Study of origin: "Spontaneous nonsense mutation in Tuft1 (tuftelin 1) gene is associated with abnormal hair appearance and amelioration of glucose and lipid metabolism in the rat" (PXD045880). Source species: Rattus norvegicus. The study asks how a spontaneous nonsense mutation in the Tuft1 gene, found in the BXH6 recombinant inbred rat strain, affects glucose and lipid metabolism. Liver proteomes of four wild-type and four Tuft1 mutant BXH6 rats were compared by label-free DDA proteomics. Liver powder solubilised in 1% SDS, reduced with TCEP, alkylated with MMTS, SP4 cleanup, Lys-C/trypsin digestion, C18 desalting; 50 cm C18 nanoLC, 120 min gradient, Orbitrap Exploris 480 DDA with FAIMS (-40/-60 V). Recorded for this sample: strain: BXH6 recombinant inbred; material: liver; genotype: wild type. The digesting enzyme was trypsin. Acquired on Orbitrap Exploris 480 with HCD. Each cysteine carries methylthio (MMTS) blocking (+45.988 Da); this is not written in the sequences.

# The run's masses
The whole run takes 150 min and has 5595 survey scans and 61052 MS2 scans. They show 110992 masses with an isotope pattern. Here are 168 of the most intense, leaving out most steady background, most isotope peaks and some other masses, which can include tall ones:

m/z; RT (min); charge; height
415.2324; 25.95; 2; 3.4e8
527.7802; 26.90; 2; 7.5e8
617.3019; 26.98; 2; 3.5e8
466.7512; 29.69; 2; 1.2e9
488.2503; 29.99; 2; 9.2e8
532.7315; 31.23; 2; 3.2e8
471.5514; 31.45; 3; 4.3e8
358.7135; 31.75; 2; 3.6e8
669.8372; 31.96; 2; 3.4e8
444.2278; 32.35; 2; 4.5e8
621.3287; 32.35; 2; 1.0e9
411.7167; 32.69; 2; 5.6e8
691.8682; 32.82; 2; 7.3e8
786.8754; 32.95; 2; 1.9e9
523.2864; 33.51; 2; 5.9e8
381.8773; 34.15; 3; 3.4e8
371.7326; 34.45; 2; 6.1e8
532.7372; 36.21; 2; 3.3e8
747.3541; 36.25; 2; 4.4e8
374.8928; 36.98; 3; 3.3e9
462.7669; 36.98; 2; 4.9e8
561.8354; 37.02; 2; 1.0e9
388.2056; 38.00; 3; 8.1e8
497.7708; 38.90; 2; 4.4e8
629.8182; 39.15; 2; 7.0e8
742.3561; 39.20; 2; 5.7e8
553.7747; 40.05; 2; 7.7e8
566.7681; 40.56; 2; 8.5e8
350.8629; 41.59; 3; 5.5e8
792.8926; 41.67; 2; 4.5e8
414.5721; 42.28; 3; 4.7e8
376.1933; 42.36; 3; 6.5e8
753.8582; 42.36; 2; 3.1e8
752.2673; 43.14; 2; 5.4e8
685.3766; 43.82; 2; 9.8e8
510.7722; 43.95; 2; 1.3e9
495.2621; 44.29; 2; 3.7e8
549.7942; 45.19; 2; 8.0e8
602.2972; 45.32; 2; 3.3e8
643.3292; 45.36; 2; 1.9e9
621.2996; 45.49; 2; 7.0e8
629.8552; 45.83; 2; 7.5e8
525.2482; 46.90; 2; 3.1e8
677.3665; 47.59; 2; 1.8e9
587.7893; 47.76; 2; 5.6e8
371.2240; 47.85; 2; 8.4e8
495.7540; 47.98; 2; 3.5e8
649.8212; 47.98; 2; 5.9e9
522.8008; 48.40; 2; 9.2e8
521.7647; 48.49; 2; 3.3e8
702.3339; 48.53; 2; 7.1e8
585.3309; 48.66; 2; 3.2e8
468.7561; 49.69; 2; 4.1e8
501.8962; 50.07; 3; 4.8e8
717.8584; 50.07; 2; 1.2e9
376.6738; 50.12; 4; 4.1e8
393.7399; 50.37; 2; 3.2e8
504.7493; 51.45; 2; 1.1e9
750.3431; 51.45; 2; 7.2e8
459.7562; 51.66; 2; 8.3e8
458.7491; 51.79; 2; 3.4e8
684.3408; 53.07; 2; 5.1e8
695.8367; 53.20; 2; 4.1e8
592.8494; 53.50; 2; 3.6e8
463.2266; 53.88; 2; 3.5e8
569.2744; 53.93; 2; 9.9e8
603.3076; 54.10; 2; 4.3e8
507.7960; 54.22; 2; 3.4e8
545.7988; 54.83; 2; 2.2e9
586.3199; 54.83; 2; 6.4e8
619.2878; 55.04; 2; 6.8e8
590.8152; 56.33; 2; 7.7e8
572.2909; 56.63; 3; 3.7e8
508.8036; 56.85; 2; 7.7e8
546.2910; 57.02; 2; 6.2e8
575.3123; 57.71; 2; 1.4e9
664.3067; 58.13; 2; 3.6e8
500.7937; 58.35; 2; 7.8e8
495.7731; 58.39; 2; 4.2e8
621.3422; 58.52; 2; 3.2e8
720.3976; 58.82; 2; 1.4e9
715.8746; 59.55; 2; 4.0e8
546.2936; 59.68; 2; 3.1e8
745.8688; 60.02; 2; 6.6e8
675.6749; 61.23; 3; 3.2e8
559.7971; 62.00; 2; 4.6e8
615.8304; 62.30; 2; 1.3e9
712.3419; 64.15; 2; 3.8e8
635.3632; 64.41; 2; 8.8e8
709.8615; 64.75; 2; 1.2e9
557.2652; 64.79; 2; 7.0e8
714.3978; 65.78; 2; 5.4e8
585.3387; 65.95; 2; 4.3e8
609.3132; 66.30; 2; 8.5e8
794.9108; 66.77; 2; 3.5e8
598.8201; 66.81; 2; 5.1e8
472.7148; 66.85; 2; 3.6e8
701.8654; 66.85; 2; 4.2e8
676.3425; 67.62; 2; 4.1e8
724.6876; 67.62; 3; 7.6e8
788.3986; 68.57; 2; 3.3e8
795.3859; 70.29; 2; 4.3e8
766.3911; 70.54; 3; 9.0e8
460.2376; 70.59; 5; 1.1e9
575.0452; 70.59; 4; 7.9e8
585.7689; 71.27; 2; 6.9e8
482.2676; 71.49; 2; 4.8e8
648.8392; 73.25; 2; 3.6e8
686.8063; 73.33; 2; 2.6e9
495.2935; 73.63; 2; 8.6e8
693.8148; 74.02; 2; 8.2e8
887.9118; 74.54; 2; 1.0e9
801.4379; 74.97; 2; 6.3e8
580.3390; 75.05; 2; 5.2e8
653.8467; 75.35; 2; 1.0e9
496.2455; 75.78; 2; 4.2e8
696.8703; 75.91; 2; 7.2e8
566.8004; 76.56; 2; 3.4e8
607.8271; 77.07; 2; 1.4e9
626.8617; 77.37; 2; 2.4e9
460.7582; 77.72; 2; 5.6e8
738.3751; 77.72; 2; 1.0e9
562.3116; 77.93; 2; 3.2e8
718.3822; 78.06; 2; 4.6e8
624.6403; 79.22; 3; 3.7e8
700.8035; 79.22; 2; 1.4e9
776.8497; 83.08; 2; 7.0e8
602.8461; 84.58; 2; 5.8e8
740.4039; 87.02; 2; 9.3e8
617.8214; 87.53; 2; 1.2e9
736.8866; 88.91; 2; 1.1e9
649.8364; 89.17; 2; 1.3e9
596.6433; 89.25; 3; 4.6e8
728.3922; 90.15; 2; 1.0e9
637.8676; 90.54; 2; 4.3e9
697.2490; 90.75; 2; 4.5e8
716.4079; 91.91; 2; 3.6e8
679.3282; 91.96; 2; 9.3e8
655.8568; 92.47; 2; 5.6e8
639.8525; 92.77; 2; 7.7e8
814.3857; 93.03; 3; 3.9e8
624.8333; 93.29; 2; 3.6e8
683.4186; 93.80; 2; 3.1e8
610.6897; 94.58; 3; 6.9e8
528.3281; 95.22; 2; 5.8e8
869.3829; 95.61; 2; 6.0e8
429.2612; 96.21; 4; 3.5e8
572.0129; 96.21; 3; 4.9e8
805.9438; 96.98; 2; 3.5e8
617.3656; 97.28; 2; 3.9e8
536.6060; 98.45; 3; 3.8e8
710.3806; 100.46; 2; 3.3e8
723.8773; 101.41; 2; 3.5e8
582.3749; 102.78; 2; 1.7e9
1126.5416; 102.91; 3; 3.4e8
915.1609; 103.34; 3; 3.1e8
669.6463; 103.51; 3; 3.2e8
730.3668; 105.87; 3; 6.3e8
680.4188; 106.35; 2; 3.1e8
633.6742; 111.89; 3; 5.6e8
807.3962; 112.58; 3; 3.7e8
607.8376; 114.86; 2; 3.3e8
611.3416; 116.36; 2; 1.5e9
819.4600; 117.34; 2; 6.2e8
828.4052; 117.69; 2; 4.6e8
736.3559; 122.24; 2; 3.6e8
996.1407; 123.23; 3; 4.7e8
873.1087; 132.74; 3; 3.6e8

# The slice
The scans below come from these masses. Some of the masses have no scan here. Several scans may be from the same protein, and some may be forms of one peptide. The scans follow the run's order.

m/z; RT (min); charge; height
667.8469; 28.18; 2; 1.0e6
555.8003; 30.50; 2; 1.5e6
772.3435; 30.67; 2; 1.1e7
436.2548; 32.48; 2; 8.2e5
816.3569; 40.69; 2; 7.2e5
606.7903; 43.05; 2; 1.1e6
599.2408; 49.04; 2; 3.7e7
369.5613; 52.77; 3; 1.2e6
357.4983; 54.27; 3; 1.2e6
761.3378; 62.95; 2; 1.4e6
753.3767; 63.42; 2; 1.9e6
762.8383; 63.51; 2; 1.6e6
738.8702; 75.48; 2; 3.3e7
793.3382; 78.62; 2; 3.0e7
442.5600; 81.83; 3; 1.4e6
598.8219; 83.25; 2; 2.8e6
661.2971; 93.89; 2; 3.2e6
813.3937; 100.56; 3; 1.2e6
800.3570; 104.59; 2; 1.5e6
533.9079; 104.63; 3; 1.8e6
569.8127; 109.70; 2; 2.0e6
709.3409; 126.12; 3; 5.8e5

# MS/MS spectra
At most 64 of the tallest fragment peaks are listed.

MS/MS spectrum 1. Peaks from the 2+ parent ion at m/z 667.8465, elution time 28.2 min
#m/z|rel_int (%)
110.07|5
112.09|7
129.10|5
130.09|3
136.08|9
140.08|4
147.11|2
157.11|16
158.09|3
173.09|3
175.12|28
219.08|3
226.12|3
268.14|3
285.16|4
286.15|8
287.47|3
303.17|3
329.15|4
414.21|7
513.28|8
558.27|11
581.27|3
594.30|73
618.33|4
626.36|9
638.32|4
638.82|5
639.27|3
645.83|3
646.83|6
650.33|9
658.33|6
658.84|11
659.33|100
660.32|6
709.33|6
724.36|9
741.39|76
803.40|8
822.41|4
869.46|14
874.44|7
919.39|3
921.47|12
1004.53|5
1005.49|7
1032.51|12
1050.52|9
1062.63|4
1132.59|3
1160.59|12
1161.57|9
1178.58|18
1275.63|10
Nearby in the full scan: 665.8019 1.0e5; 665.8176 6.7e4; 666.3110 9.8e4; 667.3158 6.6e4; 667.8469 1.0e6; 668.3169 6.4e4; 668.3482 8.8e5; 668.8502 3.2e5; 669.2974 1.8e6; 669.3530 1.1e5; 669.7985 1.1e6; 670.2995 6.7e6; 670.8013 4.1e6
Top hit: RQEVLDQYQR (confidence 99%)
Peak annotations:
ion	m/z
y(1)+	175.12
y(2)+	303.17
y(4)+	594.30
y(5)+	709.33
y(6)+	822.41
y(7)+	921.47
y(8)+	1050.52
y(9)+	1178.58
b(2)+	285.16
b(3)+	414.21
b(4)+	513.28
b(5)+	626.36
b(6)+	741.39
b(7)+	869.46
b(8)+	1032.51
y(1)-H2O+	157.11
y(1)-NH3+	158.09
y(2)-NH3+	286.15
y(9)-NH3+	1161.57
y(9)-NH3++	581.27
b(2)-NH3+	268.14
b(6)-NH3+	724.36
p-H2O++	658.84
p-NH3++	659.33
immonium R-NH3	112.09
immonium Y	136.08

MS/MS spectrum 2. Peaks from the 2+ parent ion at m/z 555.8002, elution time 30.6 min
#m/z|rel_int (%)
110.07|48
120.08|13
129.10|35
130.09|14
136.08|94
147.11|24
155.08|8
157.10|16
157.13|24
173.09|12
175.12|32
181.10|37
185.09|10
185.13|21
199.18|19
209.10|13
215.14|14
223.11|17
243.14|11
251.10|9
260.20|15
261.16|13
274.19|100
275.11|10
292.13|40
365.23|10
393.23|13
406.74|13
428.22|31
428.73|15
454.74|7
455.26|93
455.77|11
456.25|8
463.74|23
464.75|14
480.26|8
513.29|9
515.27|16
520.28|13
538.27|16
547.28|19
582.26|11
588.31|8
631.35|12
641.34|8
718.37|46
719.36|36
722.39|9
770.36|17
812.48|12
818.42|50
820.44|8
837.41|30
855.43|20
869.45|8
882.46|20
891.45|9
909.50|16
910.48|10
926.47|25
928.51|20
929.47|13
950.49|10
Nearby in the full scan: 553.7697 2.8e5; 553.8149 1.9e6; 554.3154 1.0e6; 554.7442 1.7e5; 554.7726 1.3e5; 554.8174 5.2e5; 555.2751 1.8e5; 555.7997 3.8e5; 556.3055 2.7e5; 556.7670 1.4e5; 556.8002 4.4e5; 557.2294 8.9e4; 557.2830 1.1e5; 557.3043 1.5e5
Top hit: ALAHSELDVR (confidence 99%)
Peak annotations:
ion	m/z
y(1)+	175.12
y(2)+	274.19
y(5)+	631.35
y(6)+	718.37
y(7)+	855.43
y(7)++	428.22
y(8)+	926.47
y(8)++	463.74
y(9)++	520.28
b(2)+	185.13
b(4)+	393.23
b(5)+	480.26
b(7)+	722.39
b(8)+	837.41
y(8)-H2O++	454.74
a(2)+	157.13
a(4)+	365.23
p-NH3++	547.28
immonium H	110.07

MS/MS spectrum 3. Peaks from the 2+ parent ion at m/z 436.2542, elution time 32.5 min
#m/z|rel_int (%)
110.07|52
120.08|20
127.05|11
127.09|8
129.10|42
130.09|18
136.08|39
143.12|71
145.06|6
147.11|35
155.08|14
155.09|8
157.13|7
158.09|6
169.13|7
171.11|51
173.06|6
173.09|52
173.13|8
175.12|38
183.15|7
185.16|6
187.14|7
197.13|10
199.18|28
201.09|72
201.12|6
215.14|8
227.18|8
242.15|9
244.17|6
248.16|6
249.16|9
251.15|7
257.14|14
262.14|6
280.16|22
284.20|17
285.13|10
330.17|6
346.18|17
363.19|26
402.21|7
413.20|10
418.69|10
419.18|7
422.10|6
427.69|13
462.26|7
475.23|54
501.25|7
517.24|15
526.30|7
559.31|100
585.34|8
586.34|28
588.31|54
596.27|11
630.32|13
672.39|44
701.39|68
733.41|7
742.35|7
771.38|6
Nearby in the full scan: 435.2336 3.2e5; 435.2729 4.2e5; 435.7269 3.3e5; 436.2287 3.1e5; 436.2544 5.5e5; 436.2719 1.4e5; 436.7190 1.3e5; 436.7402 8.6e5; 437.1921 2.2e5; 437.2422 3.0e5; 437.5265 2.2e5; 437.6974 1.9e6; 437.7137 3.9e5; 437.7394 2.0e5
Top hit: AVLIEGNR (confidence 95%)
Peak annotations:
ion	m/z
y(1)+	175.12
y(3)+	346.18
y(4)+	475.23
y(5)+	588.31
y(6)+	701.39
b(2)+	171.11
b(3)+	284.20
y(1)-NH3+	158.09
a(2)+	143.12

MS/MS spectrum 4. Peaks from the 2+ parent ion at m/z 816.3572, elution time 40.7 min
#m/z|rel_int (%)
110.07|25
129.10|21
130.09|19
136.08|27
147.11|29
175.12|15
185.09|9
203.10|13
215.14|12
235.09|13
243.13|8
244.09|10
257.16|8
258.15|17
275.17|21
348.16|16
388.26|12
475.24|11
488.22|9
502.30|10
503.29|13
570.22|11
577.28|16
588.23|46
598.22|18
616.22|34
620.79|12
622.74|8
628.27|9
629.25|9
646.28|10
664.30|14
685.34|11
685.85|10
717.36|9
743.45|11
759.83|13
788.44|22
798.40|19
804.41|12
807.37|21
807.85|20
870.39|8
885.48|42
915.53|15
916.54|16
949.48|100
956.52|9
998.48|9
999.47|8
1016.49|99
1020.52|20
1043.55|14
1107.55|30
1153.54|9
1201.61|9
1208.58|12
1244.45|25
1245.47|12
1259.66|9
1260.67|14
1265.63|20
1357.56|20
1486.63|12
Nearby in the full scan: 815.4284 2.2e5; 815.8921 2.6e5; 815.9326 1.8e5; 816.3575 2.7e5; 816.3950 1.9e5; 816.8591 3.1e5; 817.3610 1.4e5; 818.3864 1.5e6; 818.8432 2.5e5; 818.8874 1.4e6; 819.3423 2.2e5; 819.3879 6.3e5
Top hit: LCESHPDATEDLQK (confidence 98%)
Peak annotations:
ion	m/z
y(1)+	147.11
y(2)+	275.17
y(3)+	388.26
y(4)+	503.29
y(7)+	804.41
y(9)+	1016.49
y(10)+	1153.54
y(10)++	577.28
y(11)++	620.79
y(13)++	759.83
b(5)+	616.22
b(11)+	1244.45
b(11)++	622.74
b(12)+	1357.56
y(1)-H2O+	129.10
y(1)-NH3+	130.09
y(2)-H2O+	257.16
y(2)-NH3+	258.15
y(9)-H2O+	998.48
y(9)-NH3+	999.47
b(5)-H2O+	598.22
a(2)+	235.09
a(5)+	588.23
p-H2O++	807.37
p-NH3++	807.85
int(PDATED)	629.25
immonium H	110.07

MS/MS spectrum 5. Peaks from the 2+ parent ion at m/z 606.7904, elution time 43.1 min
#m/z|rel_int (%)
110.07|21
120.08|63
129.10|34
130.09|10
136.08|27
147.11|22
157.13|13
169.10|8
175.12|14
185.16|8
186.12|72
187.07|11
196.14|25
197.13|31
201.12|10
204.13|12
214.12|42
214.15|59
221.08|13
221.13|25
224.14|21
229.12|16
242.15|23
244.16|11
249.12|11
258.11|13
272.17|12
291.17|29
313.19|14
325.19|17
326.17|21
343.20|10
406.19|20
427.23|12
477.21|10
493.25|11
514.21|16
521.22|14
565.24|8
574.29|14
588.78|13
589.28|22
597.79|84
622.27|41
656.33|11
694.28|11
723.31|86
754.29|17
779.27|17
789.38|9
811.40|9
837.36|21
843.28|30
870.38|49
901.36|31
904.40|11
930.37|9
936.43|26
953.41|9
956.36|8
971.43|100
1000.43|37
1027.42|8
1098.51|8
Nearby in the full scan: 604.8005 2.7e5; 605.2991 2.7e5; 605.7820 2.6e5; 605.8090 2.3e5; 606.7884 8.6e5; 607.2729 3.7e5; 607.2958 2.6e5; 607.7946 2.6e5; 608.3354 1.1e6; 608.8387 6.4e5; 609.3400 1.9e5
Top hit: QLTFTTDDSGK (confidence 99%)
Peak annotations:
ion	m/z
y(1)+	147.11
y(2)+	204.13
y(3)+	291.17
y(4)+	406.19
y(5)+	521.22
y(6)+	622.27
y(7)+	723.31
y(8)+	870.38
y(9)+	971.43
b(2)+	242.15
b(3)+	343.20
y(1)-H2O+	129.10
y(1)-NH3+	130.09
y(2)-H2O+	186.12
y(9)-H2O+	953.41
y(9)-H2O++	477.21
b(2)-H2O+	224.14
b(3)-H2O+	325.19
b(3)-NH3+	326.17
b(5)-NH3+	574.29
b(7)-H2O+	789.38
b(8)-H2O+	904.40
a(2)+	214.15
p-H2O++	597.79
int(TF-CO)	221.13
int(TF)	249.12
immonium F	120.08

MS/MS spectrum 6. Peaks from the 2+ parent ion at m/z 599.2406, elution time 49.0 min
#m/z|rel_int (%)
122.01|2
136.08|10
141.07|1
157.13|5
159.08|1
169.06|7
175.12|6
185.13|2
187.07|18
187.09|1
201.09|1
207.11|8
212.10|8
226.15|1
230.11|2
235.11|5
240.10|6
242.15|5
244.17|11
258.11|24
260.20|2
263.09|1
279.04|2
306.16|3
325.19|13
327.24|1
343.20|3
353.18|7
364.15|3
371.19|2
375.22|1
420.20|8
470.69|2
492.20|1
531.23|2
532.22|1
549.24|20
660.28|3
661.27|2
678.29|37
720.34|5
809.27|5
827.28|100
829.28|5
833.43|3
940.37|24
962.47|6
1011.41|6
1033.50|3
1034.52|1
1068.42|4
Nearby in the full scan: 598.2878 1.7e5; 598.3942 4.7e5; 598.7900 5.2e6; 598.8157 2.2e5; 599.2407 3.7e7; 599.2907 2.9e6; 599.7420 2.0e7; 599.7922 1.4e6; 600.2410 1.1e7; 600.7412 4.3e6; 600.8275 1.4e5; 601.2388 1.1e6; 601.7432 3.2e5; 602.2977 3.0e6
Top hit: EGALCEENMR (confidence 99%)
Peak annotations:
ion	m/z
y(1)+	175.12
y(2)+	306.16
y(3)+	420.20
y(4)+	549.24
y(5)+	678.29
y(6)+	827.28
y(7)+	940.37
y(7)++	470.69
y(8)+	1011.41
y(9)+	1068.42
b(2)+	187.07
b(3)+	258.11
b(4)+	371.19
y(4)-H2O+	531.23
y(4)-NH3+	532.22
y(5)-H2O+	660.28
y(6)-H2O+	809.27
b(2)-H2O+	169.06
b(3)-H2O+	240.10
b(4)-H2O+	353.18
a(2)+	159.08
a(3)+	230.11
a(4)+	343.20
int(AL-CO)	157.13
int(AL)	185.13
int(GAL)	242.15
int(LC)	263.09
int(CE)	279.04
Likely co-fragmented peptide: YAELSEEDLK/2 at m/z 598.79, with b(2)+ 235.11, y(2)+ 260.20, b(3)+ 364.15, y(3)+ 375.22, y(6)+ 720.34, y(7)+ 833.43, y(8)+ 962.47, y(9)+ 1033.50

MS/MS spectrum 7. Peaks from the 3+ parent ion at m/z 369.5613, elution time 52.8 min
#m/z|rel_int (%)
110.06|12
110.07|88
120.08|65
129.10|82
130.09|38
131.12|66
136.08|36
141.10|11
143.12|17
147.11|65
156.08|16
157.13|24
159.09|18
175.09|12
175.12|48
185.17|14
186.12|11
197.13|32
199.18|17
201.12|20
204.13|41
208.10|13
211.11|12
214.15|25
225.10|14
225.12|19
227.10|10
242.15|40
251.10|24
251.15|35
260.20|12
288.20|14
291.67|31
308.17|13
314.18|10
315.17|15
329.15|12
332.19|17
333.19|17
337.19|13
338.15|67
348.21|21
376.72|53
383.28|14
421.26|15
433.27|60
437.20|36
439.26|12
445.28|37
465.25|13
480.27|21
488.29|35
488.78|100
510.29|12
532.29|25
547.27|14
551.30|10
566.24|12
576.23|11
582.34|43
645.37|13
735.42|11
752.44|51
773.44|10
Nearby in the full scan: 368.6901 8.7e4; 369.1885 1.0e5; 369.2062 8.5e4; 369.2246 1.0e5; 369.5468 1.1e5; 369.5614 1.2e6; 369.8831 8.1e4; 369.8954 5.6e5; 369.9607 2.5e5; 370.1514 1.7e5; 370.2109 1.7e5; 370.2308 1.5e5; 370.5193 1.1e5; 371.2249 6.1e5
Top hit: LQLGLHLQGK (confidence 99%)
Peak annotations:
ion	m/z
y(1)+	147.11
y(2)+	204.13
y(3)+	332.19
y(4)+	445.28
y(5)+	582.34
y(5)++	291.67
y(6)++	348.21
y(7)+	752.44
y(7)++	376.72
y(8)++	433.27
b(2)+	242.15
y(1)-H2O+	129.10
y(1)-NH3+	130.09
y(2)-H2O+	186.12
y(3)-H2O+	314.18
y(3)-NH3+	315.17
y(7)-NH3+	735.42
y(9)-NH3++	488.78
b(2)-NH3+	225.12
b(6)-NH3+	645.37
a(2)+	214.15
int(LH)	251.15
int(GLH)	308.17
int(LGLH)	421.26
immonium H	110.07

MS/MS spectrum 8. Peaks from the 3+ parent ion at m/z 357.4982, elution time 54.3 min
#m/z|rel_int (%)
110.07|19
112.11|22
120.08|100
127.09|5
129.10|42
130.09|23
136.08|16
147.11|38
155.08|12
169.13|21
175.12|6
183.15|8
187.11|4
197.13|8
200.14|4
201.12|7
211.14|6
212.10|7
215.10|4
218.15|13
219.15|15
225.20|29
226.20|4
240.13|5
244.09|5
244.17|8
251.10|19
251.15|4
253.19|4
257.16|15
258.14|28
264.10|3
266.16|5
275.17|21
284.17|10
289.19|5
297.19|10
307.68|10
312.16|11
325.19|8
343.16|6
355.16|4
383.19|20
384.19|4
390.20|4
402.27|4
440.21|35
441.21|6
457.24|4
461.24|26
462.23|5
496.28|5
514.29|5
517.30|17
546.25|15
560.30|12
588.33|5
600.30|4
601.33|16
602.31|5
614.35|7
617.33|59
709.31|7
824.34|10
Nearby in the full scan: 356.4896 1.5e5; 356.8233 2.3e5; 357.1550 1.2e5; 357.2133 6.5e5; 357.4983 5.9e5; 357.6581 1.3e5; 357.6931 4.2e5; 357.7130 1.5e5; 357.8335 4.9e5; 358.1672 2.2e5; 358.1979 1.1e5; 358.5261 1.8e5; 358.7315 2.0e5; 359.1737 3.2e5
Top hit: FVDYCLHK (confidence 99%)
Peak annotations:
ion	m/z
y(1)+	147.11
y(2)+	284.17
y(4)+	546.25
y(5)+	709.31
y(5)++	355.16
y(6)+	824.34
y(1)-H2O+	129.10
y(1)-NH3+	130.09
y(2)-H2O+	266.16
a(2)+	219.15
immonium H	110.07
immonium F	120.08
immonium Y	136.08

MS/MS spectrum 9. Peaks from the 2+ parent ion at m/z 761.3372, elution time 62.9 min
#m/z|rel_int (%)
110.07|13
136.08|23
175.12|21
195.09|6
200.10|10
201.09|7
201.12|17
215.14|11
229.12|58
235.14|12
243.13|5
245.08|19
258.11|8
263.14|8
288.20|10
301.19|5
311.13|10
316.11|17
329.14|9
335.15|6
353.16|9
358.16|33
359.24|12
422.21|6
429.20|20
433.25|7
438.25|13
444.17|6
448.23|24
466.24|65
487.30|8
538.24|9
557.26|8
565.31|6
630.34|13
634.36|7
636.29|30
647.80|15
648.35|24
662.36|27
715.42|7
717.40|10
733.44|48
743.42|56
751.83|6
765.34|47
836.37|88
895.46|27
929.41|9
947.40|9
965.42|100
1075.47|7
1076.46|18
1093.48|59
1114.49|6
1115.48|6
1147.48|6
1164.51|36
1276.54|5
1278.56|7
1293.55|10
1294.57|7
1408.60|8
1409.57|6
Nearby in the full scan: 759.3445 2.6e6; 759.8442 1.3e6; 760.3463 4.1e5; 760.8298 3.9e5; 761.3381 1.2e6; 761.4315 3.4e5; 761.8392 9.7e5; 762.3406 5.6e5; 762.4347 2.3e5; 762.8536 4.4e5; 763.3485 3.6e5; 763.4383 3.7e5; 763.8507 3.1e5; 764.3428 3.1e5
Top hit: LDEAQEAECQALR (confidence 99%)
Peak annotations:
ion	m/z
y(1)+	175.12
y(2)+	288.20
y(3)+	359.24
y(4)+	487.30
y(5)+	636.29
y(6)+	765.34
y(7)+	836.37
y(8)+	965.42
y(9)+	1093.48
y(10)+	1164.51
y(11)+	1293.55
b(2)+	229.12
b(3)+	358.16
b(4)+	429.20
b(5)+	557.26
y(8)-H2O+	947.40
y(9)-H2O+	1075.47
y(9)-NH3+	1076.46
y(9)-H2O++	538.24
y(10)-NH3+	1147.48
y(11)-NH3+	1276.54
a(2)+	201.12
int(AQ)	200.10
int(EA)	201.09
int(DE)	245.08
int(QE)	258.11
int(EAQ-H2O)	311.13
int(DEA)	316.11
int(EAQ)	329.14
int(DEAQ)	444.17

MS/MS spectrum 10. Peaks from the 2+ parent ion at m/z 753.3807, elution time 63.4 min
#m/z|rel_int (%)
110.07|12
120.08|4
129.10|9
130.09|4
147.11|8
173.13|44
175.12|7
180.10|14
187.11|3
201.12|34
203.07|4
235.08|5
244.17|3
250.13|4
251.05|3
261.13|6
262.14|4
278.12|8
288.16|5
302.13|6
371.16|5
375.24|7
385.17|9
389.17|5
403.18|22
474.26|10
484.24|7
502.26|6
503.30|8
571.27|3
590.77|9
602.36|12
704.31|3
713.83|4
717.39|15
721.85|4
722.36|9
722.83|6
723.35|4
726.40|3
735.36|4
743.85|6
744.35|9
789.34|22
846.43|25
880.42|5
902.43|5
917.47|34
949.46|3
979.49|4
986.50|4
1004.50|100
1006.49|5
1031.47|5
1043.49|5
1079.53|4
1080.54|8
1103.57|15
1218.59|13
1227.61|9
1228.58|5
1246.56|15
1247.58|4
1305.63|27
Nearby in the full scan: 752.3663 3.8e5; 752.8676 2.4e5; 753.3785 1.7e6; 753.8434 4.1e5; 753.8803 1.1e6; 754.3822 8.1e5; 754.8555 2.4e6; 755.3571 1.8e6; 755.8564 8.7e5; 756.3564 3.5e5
Top hit: SLSDVSAEDVQSLR (confidence 99%)
Peak annotations:
ion	m/z
y(1)+	175.12
y(3)+	375.24
y(4)+	503.30
y(5)+	602.36
y(6)+	717.39
y(7)+	846.43
y(8)+	917.47
y(9)+	1004.50
y(10)+	1103.57
y(11)+	1218.59
y(12)+	1305.63
b(2)+	201.12
b(3)+	288.16
b(4)+	403.18
b(5)+	502.26
y(9)-H2O+	986.50
b(4)-H2O+	385.17
b(5)-H2O+	484.24
b(6)-H2O+	571.27
a(2)+	173.13
a(5)+	474.26
int(VS)	187.11
int(SD)	203.07
int(SDV)	302.13
int(SDVS)	389.17

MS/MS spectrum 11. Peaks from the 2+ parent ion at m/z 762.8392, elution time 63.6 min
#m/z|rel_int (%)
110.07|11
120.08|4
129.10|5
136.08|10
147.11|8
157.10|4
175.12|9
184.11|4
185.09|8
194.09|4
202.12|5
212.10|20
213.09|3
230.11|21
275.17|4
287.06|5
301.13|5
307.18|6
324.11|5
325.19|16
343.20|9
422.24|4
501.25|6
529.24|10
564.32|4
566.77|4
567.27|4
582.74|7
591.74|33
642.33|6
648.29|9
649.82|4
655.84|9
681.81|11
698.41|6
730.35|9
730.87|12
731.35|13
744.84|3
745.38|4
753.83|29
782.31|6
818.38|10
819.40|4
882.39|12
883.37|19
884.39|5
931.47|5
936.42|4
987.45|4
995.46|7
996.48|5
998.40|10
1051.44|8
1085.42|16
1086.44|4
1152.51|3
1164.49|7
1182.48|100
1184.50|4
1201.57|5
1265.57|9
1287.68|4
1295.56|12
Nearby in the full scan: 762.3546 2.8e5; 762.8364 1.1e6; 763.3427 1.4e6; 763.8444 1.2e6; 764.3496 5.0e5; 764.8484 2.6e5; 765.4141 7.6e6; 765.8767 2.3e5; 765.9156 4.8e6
Top hit: QTLPSDTSELECR (confidence 99%)
Peak annotations:
ion	m/z
y(1)+	175.12
y(2)+	324.11
y(6)+	782.31
y(7)+	883.37
y(8)+	998.40
y(9)+	1085.42
y(10)+	1182.48
y(10)++	591.74
y(11)+	1295.56
y(11)++	648.29
b(2)+	230.11
b(3)+	343.20
b(11)+	1201.57
y(10)-H2O++	582.74
b(2)-H2O+	212.10
b(2)-NH3+	213.09
b(3)-H2O+	325.19
b(4)-H2O+	422.24
a(2)+	202.12
p-H2O++	753.83
int(PS-CO)	157.10
int(PS)	185.09

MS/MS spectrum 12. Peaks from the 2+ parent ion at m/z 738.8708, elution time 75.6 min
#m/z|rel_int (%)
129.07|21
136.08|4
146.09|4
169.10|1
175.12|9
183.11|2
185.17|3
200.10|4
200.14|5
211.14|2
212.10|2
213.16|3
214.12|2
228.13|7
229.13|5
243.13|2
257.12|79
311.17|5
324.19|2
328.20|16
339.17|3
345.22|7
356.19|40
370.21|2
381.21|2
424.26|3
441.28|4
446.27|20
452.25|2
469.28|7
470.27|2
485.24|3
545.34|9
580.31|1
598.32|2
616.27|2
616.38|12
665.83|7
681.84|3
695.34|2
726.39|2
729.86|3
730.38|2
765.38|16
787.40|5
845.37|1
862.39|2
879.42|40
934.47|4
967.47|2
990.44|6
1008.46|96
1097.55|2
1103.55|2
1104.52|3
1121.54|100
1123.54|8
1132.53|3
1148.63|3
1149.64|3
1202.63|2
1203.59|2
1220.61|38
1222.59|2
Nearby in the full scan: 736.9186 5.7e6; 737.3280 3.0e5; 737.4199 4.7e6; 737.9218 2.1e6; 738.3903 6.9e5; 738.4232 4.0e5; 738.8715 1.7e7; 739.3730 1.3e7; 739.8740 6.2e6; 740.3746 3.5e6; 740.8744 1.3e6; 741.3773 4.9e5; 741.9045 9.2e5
Top hit: GAQVIENCAVTGIR (confidence 99%)
Peak annotations:
ion	m/z
y(1)+	175.12
y(3)+	345.22
y(4)+	446.27
y(5)+	545.34
y(6)+	616.38
y(7)+	765.38
y(8)+	879.42
y(9)+	1008.46
y(10)+	1121.54
y(11)+	1220.61
b(2)+	129.07
b(3)+	257.12
b(4)+	356.19
b(5)+	469.28
b(6)+	598.32
y(3)-NH3+	328.20
y(8)-NH3+	862.39
y(10)-NH3+	1104.52
y(11)-NH3+	1203.59
y(12)-H2O++	665.83
b(4)-NH3+	339.17
b(5)-NH3+	452.25
b(6)-H2O+	580.31
b(7)-NH3+	695.34
a(3)+	229.13
a(5)+	441.28
p-H2O++	729.86
int(VI-CO)	185.17
int(AQ)	200.10
int(QV-CO)	200.14
int(VI)	213.16
int(QV)	228.13
int(IE)	243.13

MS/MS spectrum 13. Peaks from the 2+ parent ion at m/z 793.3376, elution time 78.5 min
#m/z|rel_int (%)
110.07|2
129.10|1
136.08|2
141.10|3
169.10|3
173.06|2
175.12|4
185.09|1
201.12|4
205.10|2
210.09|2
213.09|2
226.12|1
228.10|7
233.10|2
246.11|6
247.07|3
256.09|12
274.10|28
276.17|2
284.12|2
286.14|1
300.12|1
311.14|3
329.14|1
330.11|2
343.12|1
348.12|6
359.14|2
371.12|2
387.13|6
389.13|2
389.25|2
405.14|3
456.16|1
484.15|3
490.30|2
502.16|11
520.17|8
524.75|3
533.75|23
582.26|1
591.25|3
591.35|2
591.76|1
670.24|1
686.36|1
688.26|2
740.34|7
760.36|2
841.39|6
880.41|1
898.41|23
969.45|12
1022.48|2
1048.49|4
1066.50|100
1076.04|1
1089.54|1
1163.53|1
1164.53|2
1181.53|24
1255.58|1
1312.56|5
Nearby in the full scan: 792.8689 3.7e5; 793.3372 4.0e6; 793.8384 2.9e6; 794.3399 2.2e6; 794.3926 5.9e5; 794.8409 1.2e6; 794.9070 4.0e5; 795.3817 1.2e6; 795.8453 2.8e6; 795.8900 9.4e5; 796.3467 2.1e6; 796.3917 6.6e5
Top hit: DGTMDPAGTCTTLTR (confidence 99%)
Peak annotations:
ion	m/z
y(1)+	175.12
y(2)+	276.17
y(3)+	389.25
y(4)+	490.30
y(6)+	740.34
y(7)+	841.39
y(8)+	898.41
y(9)+	969.45
y(10)+	1066.50
y(10)++	533.75
y(11)+	1181.53
y(12)+	1312.56
b(2)+	173.06
b(3)+	274.10
b(4)+	405.14
b(5)+	520.17
b(7)+	688.26
y(8)-H2O+	880.41
y(10)-H2O+	1048.49
y(10)-H2O++	524.75
y(11)-H2O+	1163.53
y(11)-H2O++	582.26
b(3)-H2O+	256.09
b(4)-H2O+	387.13
b(5)-H2O+	502.16
a(3)+	246.11
int(PA-CO)	141.10
int(PA)	169.10
int(DP-CO)	185.09
int(TM-CO)	205.10
int(DP)	213.09
int(PAG)	226.12
int(TM)	233.10
int(MD)	247.07
int(DPA)	284.12
int(TMD-H2O)	330.11
int(TMD)	348.12
y(11)-H2O+ isotope	1164.53

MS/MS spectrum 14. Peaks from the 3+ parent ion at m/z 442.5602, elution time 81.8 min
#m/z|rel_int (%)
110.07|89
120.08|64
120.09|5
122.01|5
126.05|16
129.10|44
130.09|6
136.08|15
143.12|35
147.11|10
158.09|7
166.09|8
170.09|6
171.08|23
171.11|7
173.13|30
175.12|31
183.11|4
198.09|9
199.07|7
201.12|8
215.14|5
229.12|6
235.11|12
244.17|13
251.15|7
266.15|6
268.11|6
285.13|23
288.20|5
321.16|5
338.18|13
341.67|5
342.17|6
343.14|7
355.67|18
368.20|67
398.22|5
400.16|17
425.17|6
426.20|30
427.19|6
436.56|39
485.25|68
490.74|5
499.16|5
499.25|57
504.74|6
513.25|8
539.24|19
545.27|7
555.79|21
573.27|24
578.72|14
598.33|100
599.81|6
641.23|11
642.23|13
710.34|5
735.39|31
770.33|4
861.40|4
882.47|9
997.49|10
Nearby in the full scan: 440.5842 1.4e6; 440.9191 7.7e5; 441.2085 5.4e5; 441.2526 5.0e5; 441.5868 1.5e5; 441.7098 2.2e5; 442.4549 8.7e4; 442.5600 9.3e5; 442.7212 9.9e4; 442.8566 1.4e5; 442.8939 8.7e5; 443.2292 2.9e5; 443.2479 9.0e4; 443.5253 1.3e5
Top hit: QSLDFHLFYR (confidence 99%)
Peak annotations:
ion	m/z
y(1)+	175.12
y(2)+	338.18
y(3)+	485.25
y(4)+	598.33
y(5)+	735.39
y(5)++	368.20
y(6)+	882.47
y(7)+	997.49
y(7)++	499.25
y(8)++	555.79
y(1)-NH3+	158.09
y(2)-NH3+	321.16
b(2)-H2O+	198.09
b(2)-NH3+	199.07
b(4)-H2O+	426.20
b(5)-H2O+	573.27
b(6)-H2O++	355.67
p-H2O+++	436.56
int(SL-CO)	173.13
int(SL-H2O)	183.11
int(SL)	201.12
int(LD)	229.12
int(HL)	251.15
int(FH)	285.13
int(FHL)	398.22
int(DFH)	400.16
int(LDFH)	513.25
immonium H	110.07
immonium F	120.08
immonium Y	136.08

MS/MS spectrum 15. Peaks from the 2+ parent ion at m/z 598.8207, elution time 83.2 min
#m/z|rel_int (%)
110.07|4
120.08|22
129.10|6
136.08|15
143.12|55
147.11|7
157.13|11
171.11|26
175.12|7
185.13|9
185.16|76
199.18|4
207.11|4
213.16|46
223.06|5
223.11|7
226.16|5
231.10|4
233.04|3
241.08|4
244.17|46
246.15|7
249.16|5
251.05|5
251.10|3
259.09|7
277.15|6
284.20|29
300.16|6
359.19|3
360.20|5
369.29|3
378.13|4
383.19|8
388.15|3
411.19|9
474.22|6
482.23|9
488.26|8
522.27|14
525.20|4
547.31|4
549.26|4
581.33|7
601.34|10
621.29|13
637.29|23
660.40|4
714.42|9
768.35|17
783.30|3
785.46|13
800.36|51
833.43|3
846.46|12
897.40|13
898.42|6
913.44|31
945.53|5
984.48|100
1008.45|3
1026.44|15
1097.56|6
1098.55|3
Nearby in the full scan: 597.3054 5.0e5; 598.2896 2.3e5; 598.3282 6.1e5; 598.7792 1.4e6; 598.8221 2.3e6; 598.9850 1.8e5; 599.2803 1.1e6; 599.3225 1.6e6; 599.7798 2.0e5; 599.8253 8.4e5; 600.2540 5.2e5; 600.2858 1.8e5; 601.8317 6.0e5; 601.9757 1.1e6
Top hit: VIALYDFEAR (confidence 99%)
Peak annotations:
ion	m/z
y(1)+	175.12
y(2)+	246.15
y(4)+	522.27
y(5)+	637.29
y(6)+	800.36
y(7)+	913.44
y(8)+	984.48
y(9)+	1097.56
b(2)+	213.16
b(3)+	284.20
a(2)+	185.16
int(LY-CO)	249.16
int(LY)	277.15
immonium F	120.08
immonium Y	136.08

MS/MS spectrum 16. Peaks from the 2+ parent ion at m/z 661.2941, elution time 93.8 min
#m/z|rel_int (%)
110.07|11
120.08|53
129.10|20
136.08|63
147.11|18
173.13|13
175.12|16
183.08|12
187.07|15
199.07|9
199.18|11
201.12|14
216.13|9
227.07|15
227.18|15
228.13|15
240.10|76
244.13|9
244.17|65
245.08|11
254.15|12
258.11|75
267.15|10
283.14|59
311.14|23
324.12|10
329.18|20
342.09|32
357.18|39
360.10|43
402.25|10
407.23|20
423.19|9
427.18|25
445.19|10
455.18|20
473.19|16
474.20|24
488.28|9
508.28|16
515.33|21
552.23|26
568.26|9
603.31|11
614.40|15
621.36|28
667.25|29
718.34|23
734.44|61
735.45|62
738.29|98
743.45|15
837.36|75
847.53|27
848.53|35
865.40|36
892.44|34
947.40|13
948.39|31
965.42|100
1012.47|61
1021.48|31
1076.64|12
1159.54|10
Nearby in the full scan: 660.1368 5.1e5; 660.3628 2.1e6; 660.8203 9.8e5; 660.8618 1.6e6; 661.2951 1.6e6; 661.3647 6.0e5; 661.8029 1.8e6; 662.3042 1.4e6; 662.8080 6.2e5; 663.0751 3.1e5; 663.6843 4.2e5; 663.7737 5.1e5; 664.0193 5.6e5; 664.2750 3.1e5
Top hit: [Acetyl]-ASGVQVADEVCR (confidence 90%)
Peak annotations:
ion	m/z
y(1)+	175.12
y(2)+	324.12
y(3)+	423.19
y(4)+	552.23
y(5)+	667.25
y(6)+	738.29
y(7)+	837.36
y(8)+	965.42
b(3)+	258.11
b(4)+	357.18
y(8)-H2O+	947.40
y(8)-NH3+	948.39
y(8)-H2O++	474.20
b(2)-H2O+	183.08
b(3)-H2O+	240.10
a(4)+	329.18
int(SGV)	244.13
Likely co-fragmented peptide: EGIECEVINLR/2 at m/z 660.82, with b(2)+ 187.07, y(3)+ 402.25, y(4)+ 515.33, y(5)+ 614.40, y(7)+ 892.44, y(8)+ 1021.48

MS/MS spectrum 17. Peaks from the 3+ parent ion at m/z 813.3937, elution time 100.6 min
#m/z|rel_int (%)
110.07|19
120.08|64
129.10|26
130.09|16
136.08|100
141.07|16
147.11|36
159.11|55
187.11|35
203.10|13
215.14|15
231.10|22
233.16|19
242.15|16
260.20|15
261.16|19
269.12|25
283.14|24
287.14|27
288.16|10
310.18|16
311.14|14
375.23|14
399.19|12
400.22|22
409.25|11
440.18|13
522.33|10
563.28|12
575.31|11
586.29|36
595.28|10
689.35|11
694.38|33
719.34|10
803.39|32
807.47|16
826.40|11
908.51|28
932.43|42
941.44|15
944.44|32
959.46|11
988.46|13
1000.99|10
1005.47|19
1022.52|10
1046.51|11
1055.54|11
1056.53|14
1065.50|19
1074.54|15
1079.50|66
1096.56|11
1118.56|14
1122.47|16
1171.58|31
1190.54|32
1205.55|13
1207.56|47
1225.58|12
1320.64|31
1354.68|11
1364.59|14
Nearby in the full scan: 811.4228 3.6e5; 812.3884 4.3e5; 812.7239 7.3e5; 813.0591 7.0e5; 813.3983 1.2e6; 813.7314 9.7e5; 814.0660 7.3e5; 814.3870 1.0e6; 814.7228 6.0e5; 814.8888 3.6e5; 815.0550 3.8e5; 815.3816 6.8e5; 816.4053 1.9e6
Top hit: GTQLYEANQLLQFENNAEDLK (confidence 90%)
Peak annotations:
ion	m/z
y(1)+	147.11
y(2)+	260.20
y(3)+	375.23
y(5)+	575.31
y(5)++	288.16
y(6)+	689.35
y(7)+	803.39
y(8)+	932.43
y(9)+	1079.50
y(10)+	1207.56
y(11)+	1320.64
b(3)+	287.14
b(4)+	400.22
b(5)+	563.28
b(9)+	1005.47
b(10)+	1118.56
y(1)-H2O+	129.10
y(1)-NH3+	130.09
y(10)-NH3+	1190.54
y(10)-H2O++	595.28
b(2)-H2O+	141.07
b(3)-H2O+	269.12
int(QL)	242.15
immonium F	120.08
immonium Y	136.08

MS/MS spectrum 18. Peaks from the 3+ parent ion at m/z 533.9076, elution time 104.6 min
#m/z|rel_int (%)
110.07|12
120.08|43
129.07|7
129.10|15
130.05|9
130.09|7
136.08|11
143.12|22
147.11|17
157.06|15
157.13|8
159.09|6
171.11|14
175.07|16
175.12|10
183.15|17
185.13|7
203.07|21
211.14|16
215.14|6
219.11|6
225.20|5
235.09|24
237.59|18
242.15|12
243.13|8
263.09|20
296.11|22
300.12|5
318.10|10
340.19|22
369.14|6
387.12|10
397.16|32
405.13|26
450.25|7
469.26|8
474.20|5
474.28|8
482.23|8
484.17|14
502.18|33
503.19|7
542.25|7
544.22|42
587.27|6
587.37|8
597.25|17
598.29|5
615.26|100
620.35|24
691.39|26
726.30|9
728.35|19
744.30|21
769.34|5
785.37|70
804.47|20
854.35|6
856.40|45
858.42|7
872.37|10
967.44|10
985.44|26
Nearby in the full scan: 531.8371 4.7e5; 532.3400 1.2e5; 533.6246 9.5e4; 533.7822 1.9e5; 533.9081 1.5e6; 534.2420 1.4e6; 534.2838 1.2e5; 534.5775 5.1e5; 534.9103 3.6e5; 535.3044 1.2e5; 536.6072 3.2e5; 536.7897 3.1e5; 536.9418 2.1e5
Top hit: SDDSPLEAGLAFTCK (confidence 99%)
Peak annotations:
ion	m/z
y(1)+	147.11
y(2)+	296.11
y(3)+	397.16
y(4)+	544.22
y(6)+	728.35
y(7)+	785.37
y(8)+	856.40
y(11)++	598.29
b(2)+	203.07
b(3)+	318.10
b(4)+	405.13
b(5)+	502.18
b(6)+	615.26
b(7)+	744.30
b(9)+	872.37
b(10)+	985.44
y(1)-H2O+	129.10
y(1)-NH3+	130.09
b(4)-H2O+	387.12
b(5)-H2O+	484.17
b(6)-H2O+	597.25
b(7)-H2O+	726.30
b(9)-H2O+	854.35
b(10)-H2O+	967.44
a(2)+	175.07
a(6)+	587.27
int(AG)	129.07
int(GL-CO)	143.12
int(LA-CO)	157.13
int(GL)	171.11
int(PL-CO)	183.15
int(LA)	185.13
int(PL)	211.14
int(LE-CO)	215.14
int(AF)	219.11
int(AGL)	242.15
int(LE)	243.13
int(DSP)	300.12
int(PLE)	340.19
immonium F	120.08

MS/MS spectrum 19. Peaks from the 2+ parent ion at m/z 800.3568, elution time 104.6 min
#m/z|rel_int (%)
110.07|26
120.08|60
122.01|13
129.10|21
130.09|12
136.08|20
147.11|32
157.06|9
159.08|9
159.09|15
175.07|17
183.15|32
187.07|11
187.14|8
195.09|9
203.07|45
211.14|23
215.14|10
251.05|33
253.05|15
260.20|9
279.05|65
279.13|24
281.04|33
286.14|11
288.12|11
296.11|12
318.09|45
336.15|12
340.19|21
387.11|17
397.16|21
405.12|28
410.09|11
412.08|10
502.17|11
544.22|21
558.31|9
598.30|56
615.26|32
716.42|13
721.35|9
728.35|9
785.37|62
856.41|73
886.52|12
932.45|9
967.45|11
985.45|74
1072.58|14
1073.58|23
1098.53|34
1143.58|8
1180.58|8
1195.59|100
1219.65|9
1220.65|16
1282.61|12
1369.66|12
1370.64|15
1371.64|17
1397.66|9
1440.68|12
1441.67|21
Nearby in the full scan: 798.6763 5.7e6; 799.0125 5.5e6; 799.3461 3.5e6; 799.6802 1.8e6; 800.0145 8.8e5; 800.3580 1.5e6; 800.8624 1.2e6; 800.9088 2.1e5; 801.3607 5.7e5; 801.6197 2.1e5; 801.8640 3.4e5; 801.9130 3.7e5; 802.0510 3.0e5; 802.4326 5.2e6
The same neutral mass as scan 18, at another charge and at about the same time. Recurring here: that scan's y(1)+, y(2)+, y(3)+, y(4)+, y(6)+, y(7)+, y(8)+ and y(11)++.
Top hit: SDDSPLEAGLAFTCK (confidence 99%)
Peak annotations:
ion	m/z
y(1)+	147.11
y(2)+	296.11
y(3)+	397.16
y(4)+	544.22
y(6)+	728.35
y(7)+	785.37
y(8)+	856.41
y(10)+	1098.53
y(11)+	1195.59
y(11)++	598.30
y(12)+	1282.61
y(13)+	1397.66
b(2)+	203.07
b(3)+	318.09
b(4)+	405.12
b(5)+	502.17
b(6)+	615.26
b(10)+	985.45
y(1)-H2O+	129.10
y(1)-NH3+	130.09
b(4)-H2O+	387.11
a(2)+	175.07
int(PL-CO)	183.15
int(PL)	211.14
int(TC)	251.05
int(PLE)	340.19
immonium F	120.08

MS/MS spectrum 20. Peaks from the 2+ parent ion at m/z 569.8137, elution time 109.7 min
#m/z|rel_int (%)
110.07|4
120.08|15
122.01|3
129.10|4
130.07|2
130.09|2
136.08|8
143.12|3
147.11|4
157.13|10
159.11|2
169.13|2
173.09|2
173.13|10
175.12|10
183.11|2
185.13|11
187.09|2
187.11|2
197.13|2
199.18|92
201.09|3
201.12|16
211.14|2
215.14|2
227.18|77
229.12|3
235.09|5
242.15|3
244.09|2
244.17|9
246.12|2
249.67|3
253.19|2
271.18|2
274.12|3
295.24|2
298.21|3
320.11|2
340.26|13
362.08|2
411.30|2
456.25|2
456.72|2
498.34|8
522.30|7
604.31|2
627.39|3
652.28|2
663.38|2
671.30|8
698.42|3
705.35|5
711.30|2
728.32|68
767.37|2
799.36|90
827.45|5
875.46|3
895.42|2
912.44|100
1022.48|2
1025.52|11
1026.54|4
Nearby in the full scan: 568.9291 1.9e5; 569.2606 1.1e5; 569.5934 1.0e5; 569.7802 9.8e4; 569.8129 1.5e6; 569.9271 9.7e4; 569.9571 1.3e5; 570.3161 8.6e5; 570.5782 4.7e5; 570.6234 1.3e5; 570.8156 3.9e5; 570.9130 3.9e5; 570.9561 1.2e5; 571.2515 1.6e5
Top hit: LLLAGCSFLR (confidence 99%)
Peak annotations:
ion	m/z
y(1)+	175.12
y(4)+	522.30
y(5)+	671.30
y(6)+	728.32
y(7)+	799.36
y(8)+	912.44
y(8)++	456.72
y(9)+	1025.52
b(2)+	227.18
b(3)+	340.26
b(4)+	411.30
y(2)-NH3+	271.18
y(8)-NH3+	895.42
a(2)+	199.18
int(LA-CO)	157.13
int(LA)	185.13
int(LAG)	242.15
int(LLA)	298.21
immonium F	120.08

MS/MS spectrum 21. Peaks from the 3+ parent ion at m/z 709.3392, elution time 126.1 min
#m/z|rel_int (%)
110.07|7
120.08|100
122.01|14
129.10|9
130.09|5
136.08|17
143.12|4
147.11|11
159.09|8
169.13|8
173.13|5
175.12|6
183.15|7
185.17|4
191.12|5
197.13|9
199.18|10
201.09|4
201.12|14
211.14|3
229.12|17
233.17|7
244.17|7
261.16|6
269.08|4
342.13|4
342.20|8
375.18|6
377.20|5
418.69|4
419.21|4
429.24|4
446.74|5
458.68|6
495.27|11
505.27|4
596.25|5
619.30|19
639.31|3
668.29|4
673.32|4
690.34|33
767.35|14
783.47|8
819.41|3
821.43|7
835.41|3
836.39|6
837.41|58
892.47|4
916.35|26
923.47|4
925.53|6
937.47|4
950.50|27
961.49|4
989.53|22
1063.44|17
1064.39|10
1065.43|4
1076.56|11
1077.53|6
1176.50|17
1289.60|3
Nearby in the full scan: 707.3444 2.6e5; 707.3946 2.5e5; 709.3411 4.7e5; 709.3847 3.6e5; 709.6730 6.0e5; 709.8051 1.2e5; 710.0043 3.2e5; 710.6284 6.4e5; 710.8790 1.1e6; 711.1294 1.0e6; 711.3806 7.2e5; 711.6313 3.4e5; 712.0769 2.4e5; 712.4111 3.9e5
Top hit: VPEDPTQCFLLFANQTEK (confidence 99%)
Peak annotations:
ion	m/z
y(1)+	147.11
y(3)+	377.20
y(4)+	505.27
y(5)+	619.30
y(6)+	690.34
y(7)+	837.41
y(7)++	419.21
y(8)+	950.50
b(2)+	197.13
b(6)+	639.31
b(7)+	767.35
b(8)+	916.35
b(9)+	1063.44
b(10)+	1176.50
b(11)+	1289.60
y(1)-H2O+	129.10
y(1)-NH3+	130.09
y(6)-NH3+	673.32
y(7)-H2O+	819.41
a(2)+	169.13
int(FL-CO)	233.17
int(FL)	261.16
int(PED)	342.13
int(PEDPTQ)	668.29
immonium F	120.08

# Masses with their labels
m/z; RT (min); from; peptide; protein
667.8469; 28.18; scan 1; RQEVLDQYQR; Spta1
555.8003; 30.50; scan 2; ALAHSELDVR; Hpn
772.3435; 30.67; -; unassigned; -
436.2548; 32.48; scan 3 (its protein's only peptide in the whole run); AVLIEGNR; Ankrd27 (rests on one peptide)
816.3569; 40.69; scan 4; LCESHPDATEDLQK; Spta1
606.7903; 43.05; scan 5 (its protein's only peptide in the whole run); QLTFTTDDSGK; Tsnax (rests on one peptide)
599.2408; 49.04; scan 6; EGALCEENMR; Eef2
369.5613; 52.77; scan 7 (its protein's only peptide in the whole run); LQLGLHLQGK; Wdr18 (rests on one peptide)
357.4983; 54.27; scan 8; FVDYCLHK; Taok3
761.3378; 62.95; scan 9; LDEAQEAECQALR; Taok3
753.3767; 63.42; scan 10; SLSDVSAEDVQSLR; Lmo7
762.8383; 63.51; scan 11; QTLPSDTSELECR; Wasf2
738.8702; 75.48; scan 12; GAQVIENCAVTGIR; Sardh
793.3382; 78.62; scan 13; DGTMDPAGTCTTLTR; Sardh
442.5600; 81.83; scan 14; QSLDFHLFYR; Spta1
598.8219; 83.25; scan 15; VIALYDFEAR; Spta1
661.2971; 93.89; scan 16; [Acetyl]-ASGVQVADEVCR; Dstn
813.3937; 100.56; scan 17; GTQLYEANQLLQFENNAEDLK; Spta1
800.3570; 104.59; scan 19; SDDSPLEAGLAFTCK; Sardh
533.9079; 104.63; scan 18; SDDSPLEAGLAFTCK; Sardh
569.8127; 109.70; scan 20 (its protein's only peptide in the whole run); LLLAGCSFLR; Tmem176a (rests on one peptide)
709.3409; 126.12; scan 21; VPEDPTQCFLLFANQTEK; Cyb5r1

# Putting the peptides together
- Scans 1, 4, 14, 15 and 17: 5 peptides of Spectrin alpha chain, erythrocytic 1 (Spta1, D4A678). These scans cover residues 27-36, 472-481, 678-698, 980-989 and 1247-1260 of its 2415 residues.
- Scans 8 and 9: 2 peptides of Serine/threonine-protein kinase TAO3 (Taok3, Q53UA7). These scans cover residues 253-260 and 787-799 of its 898 residues.
- Scans 12, 13, 18 and 19: 3 peptides of Sarcosine dehydrogenase, mitochondrial (Sardh, Q64380). These scans cover residues 209-223, 229-242 and 787-801 of its 919 residues.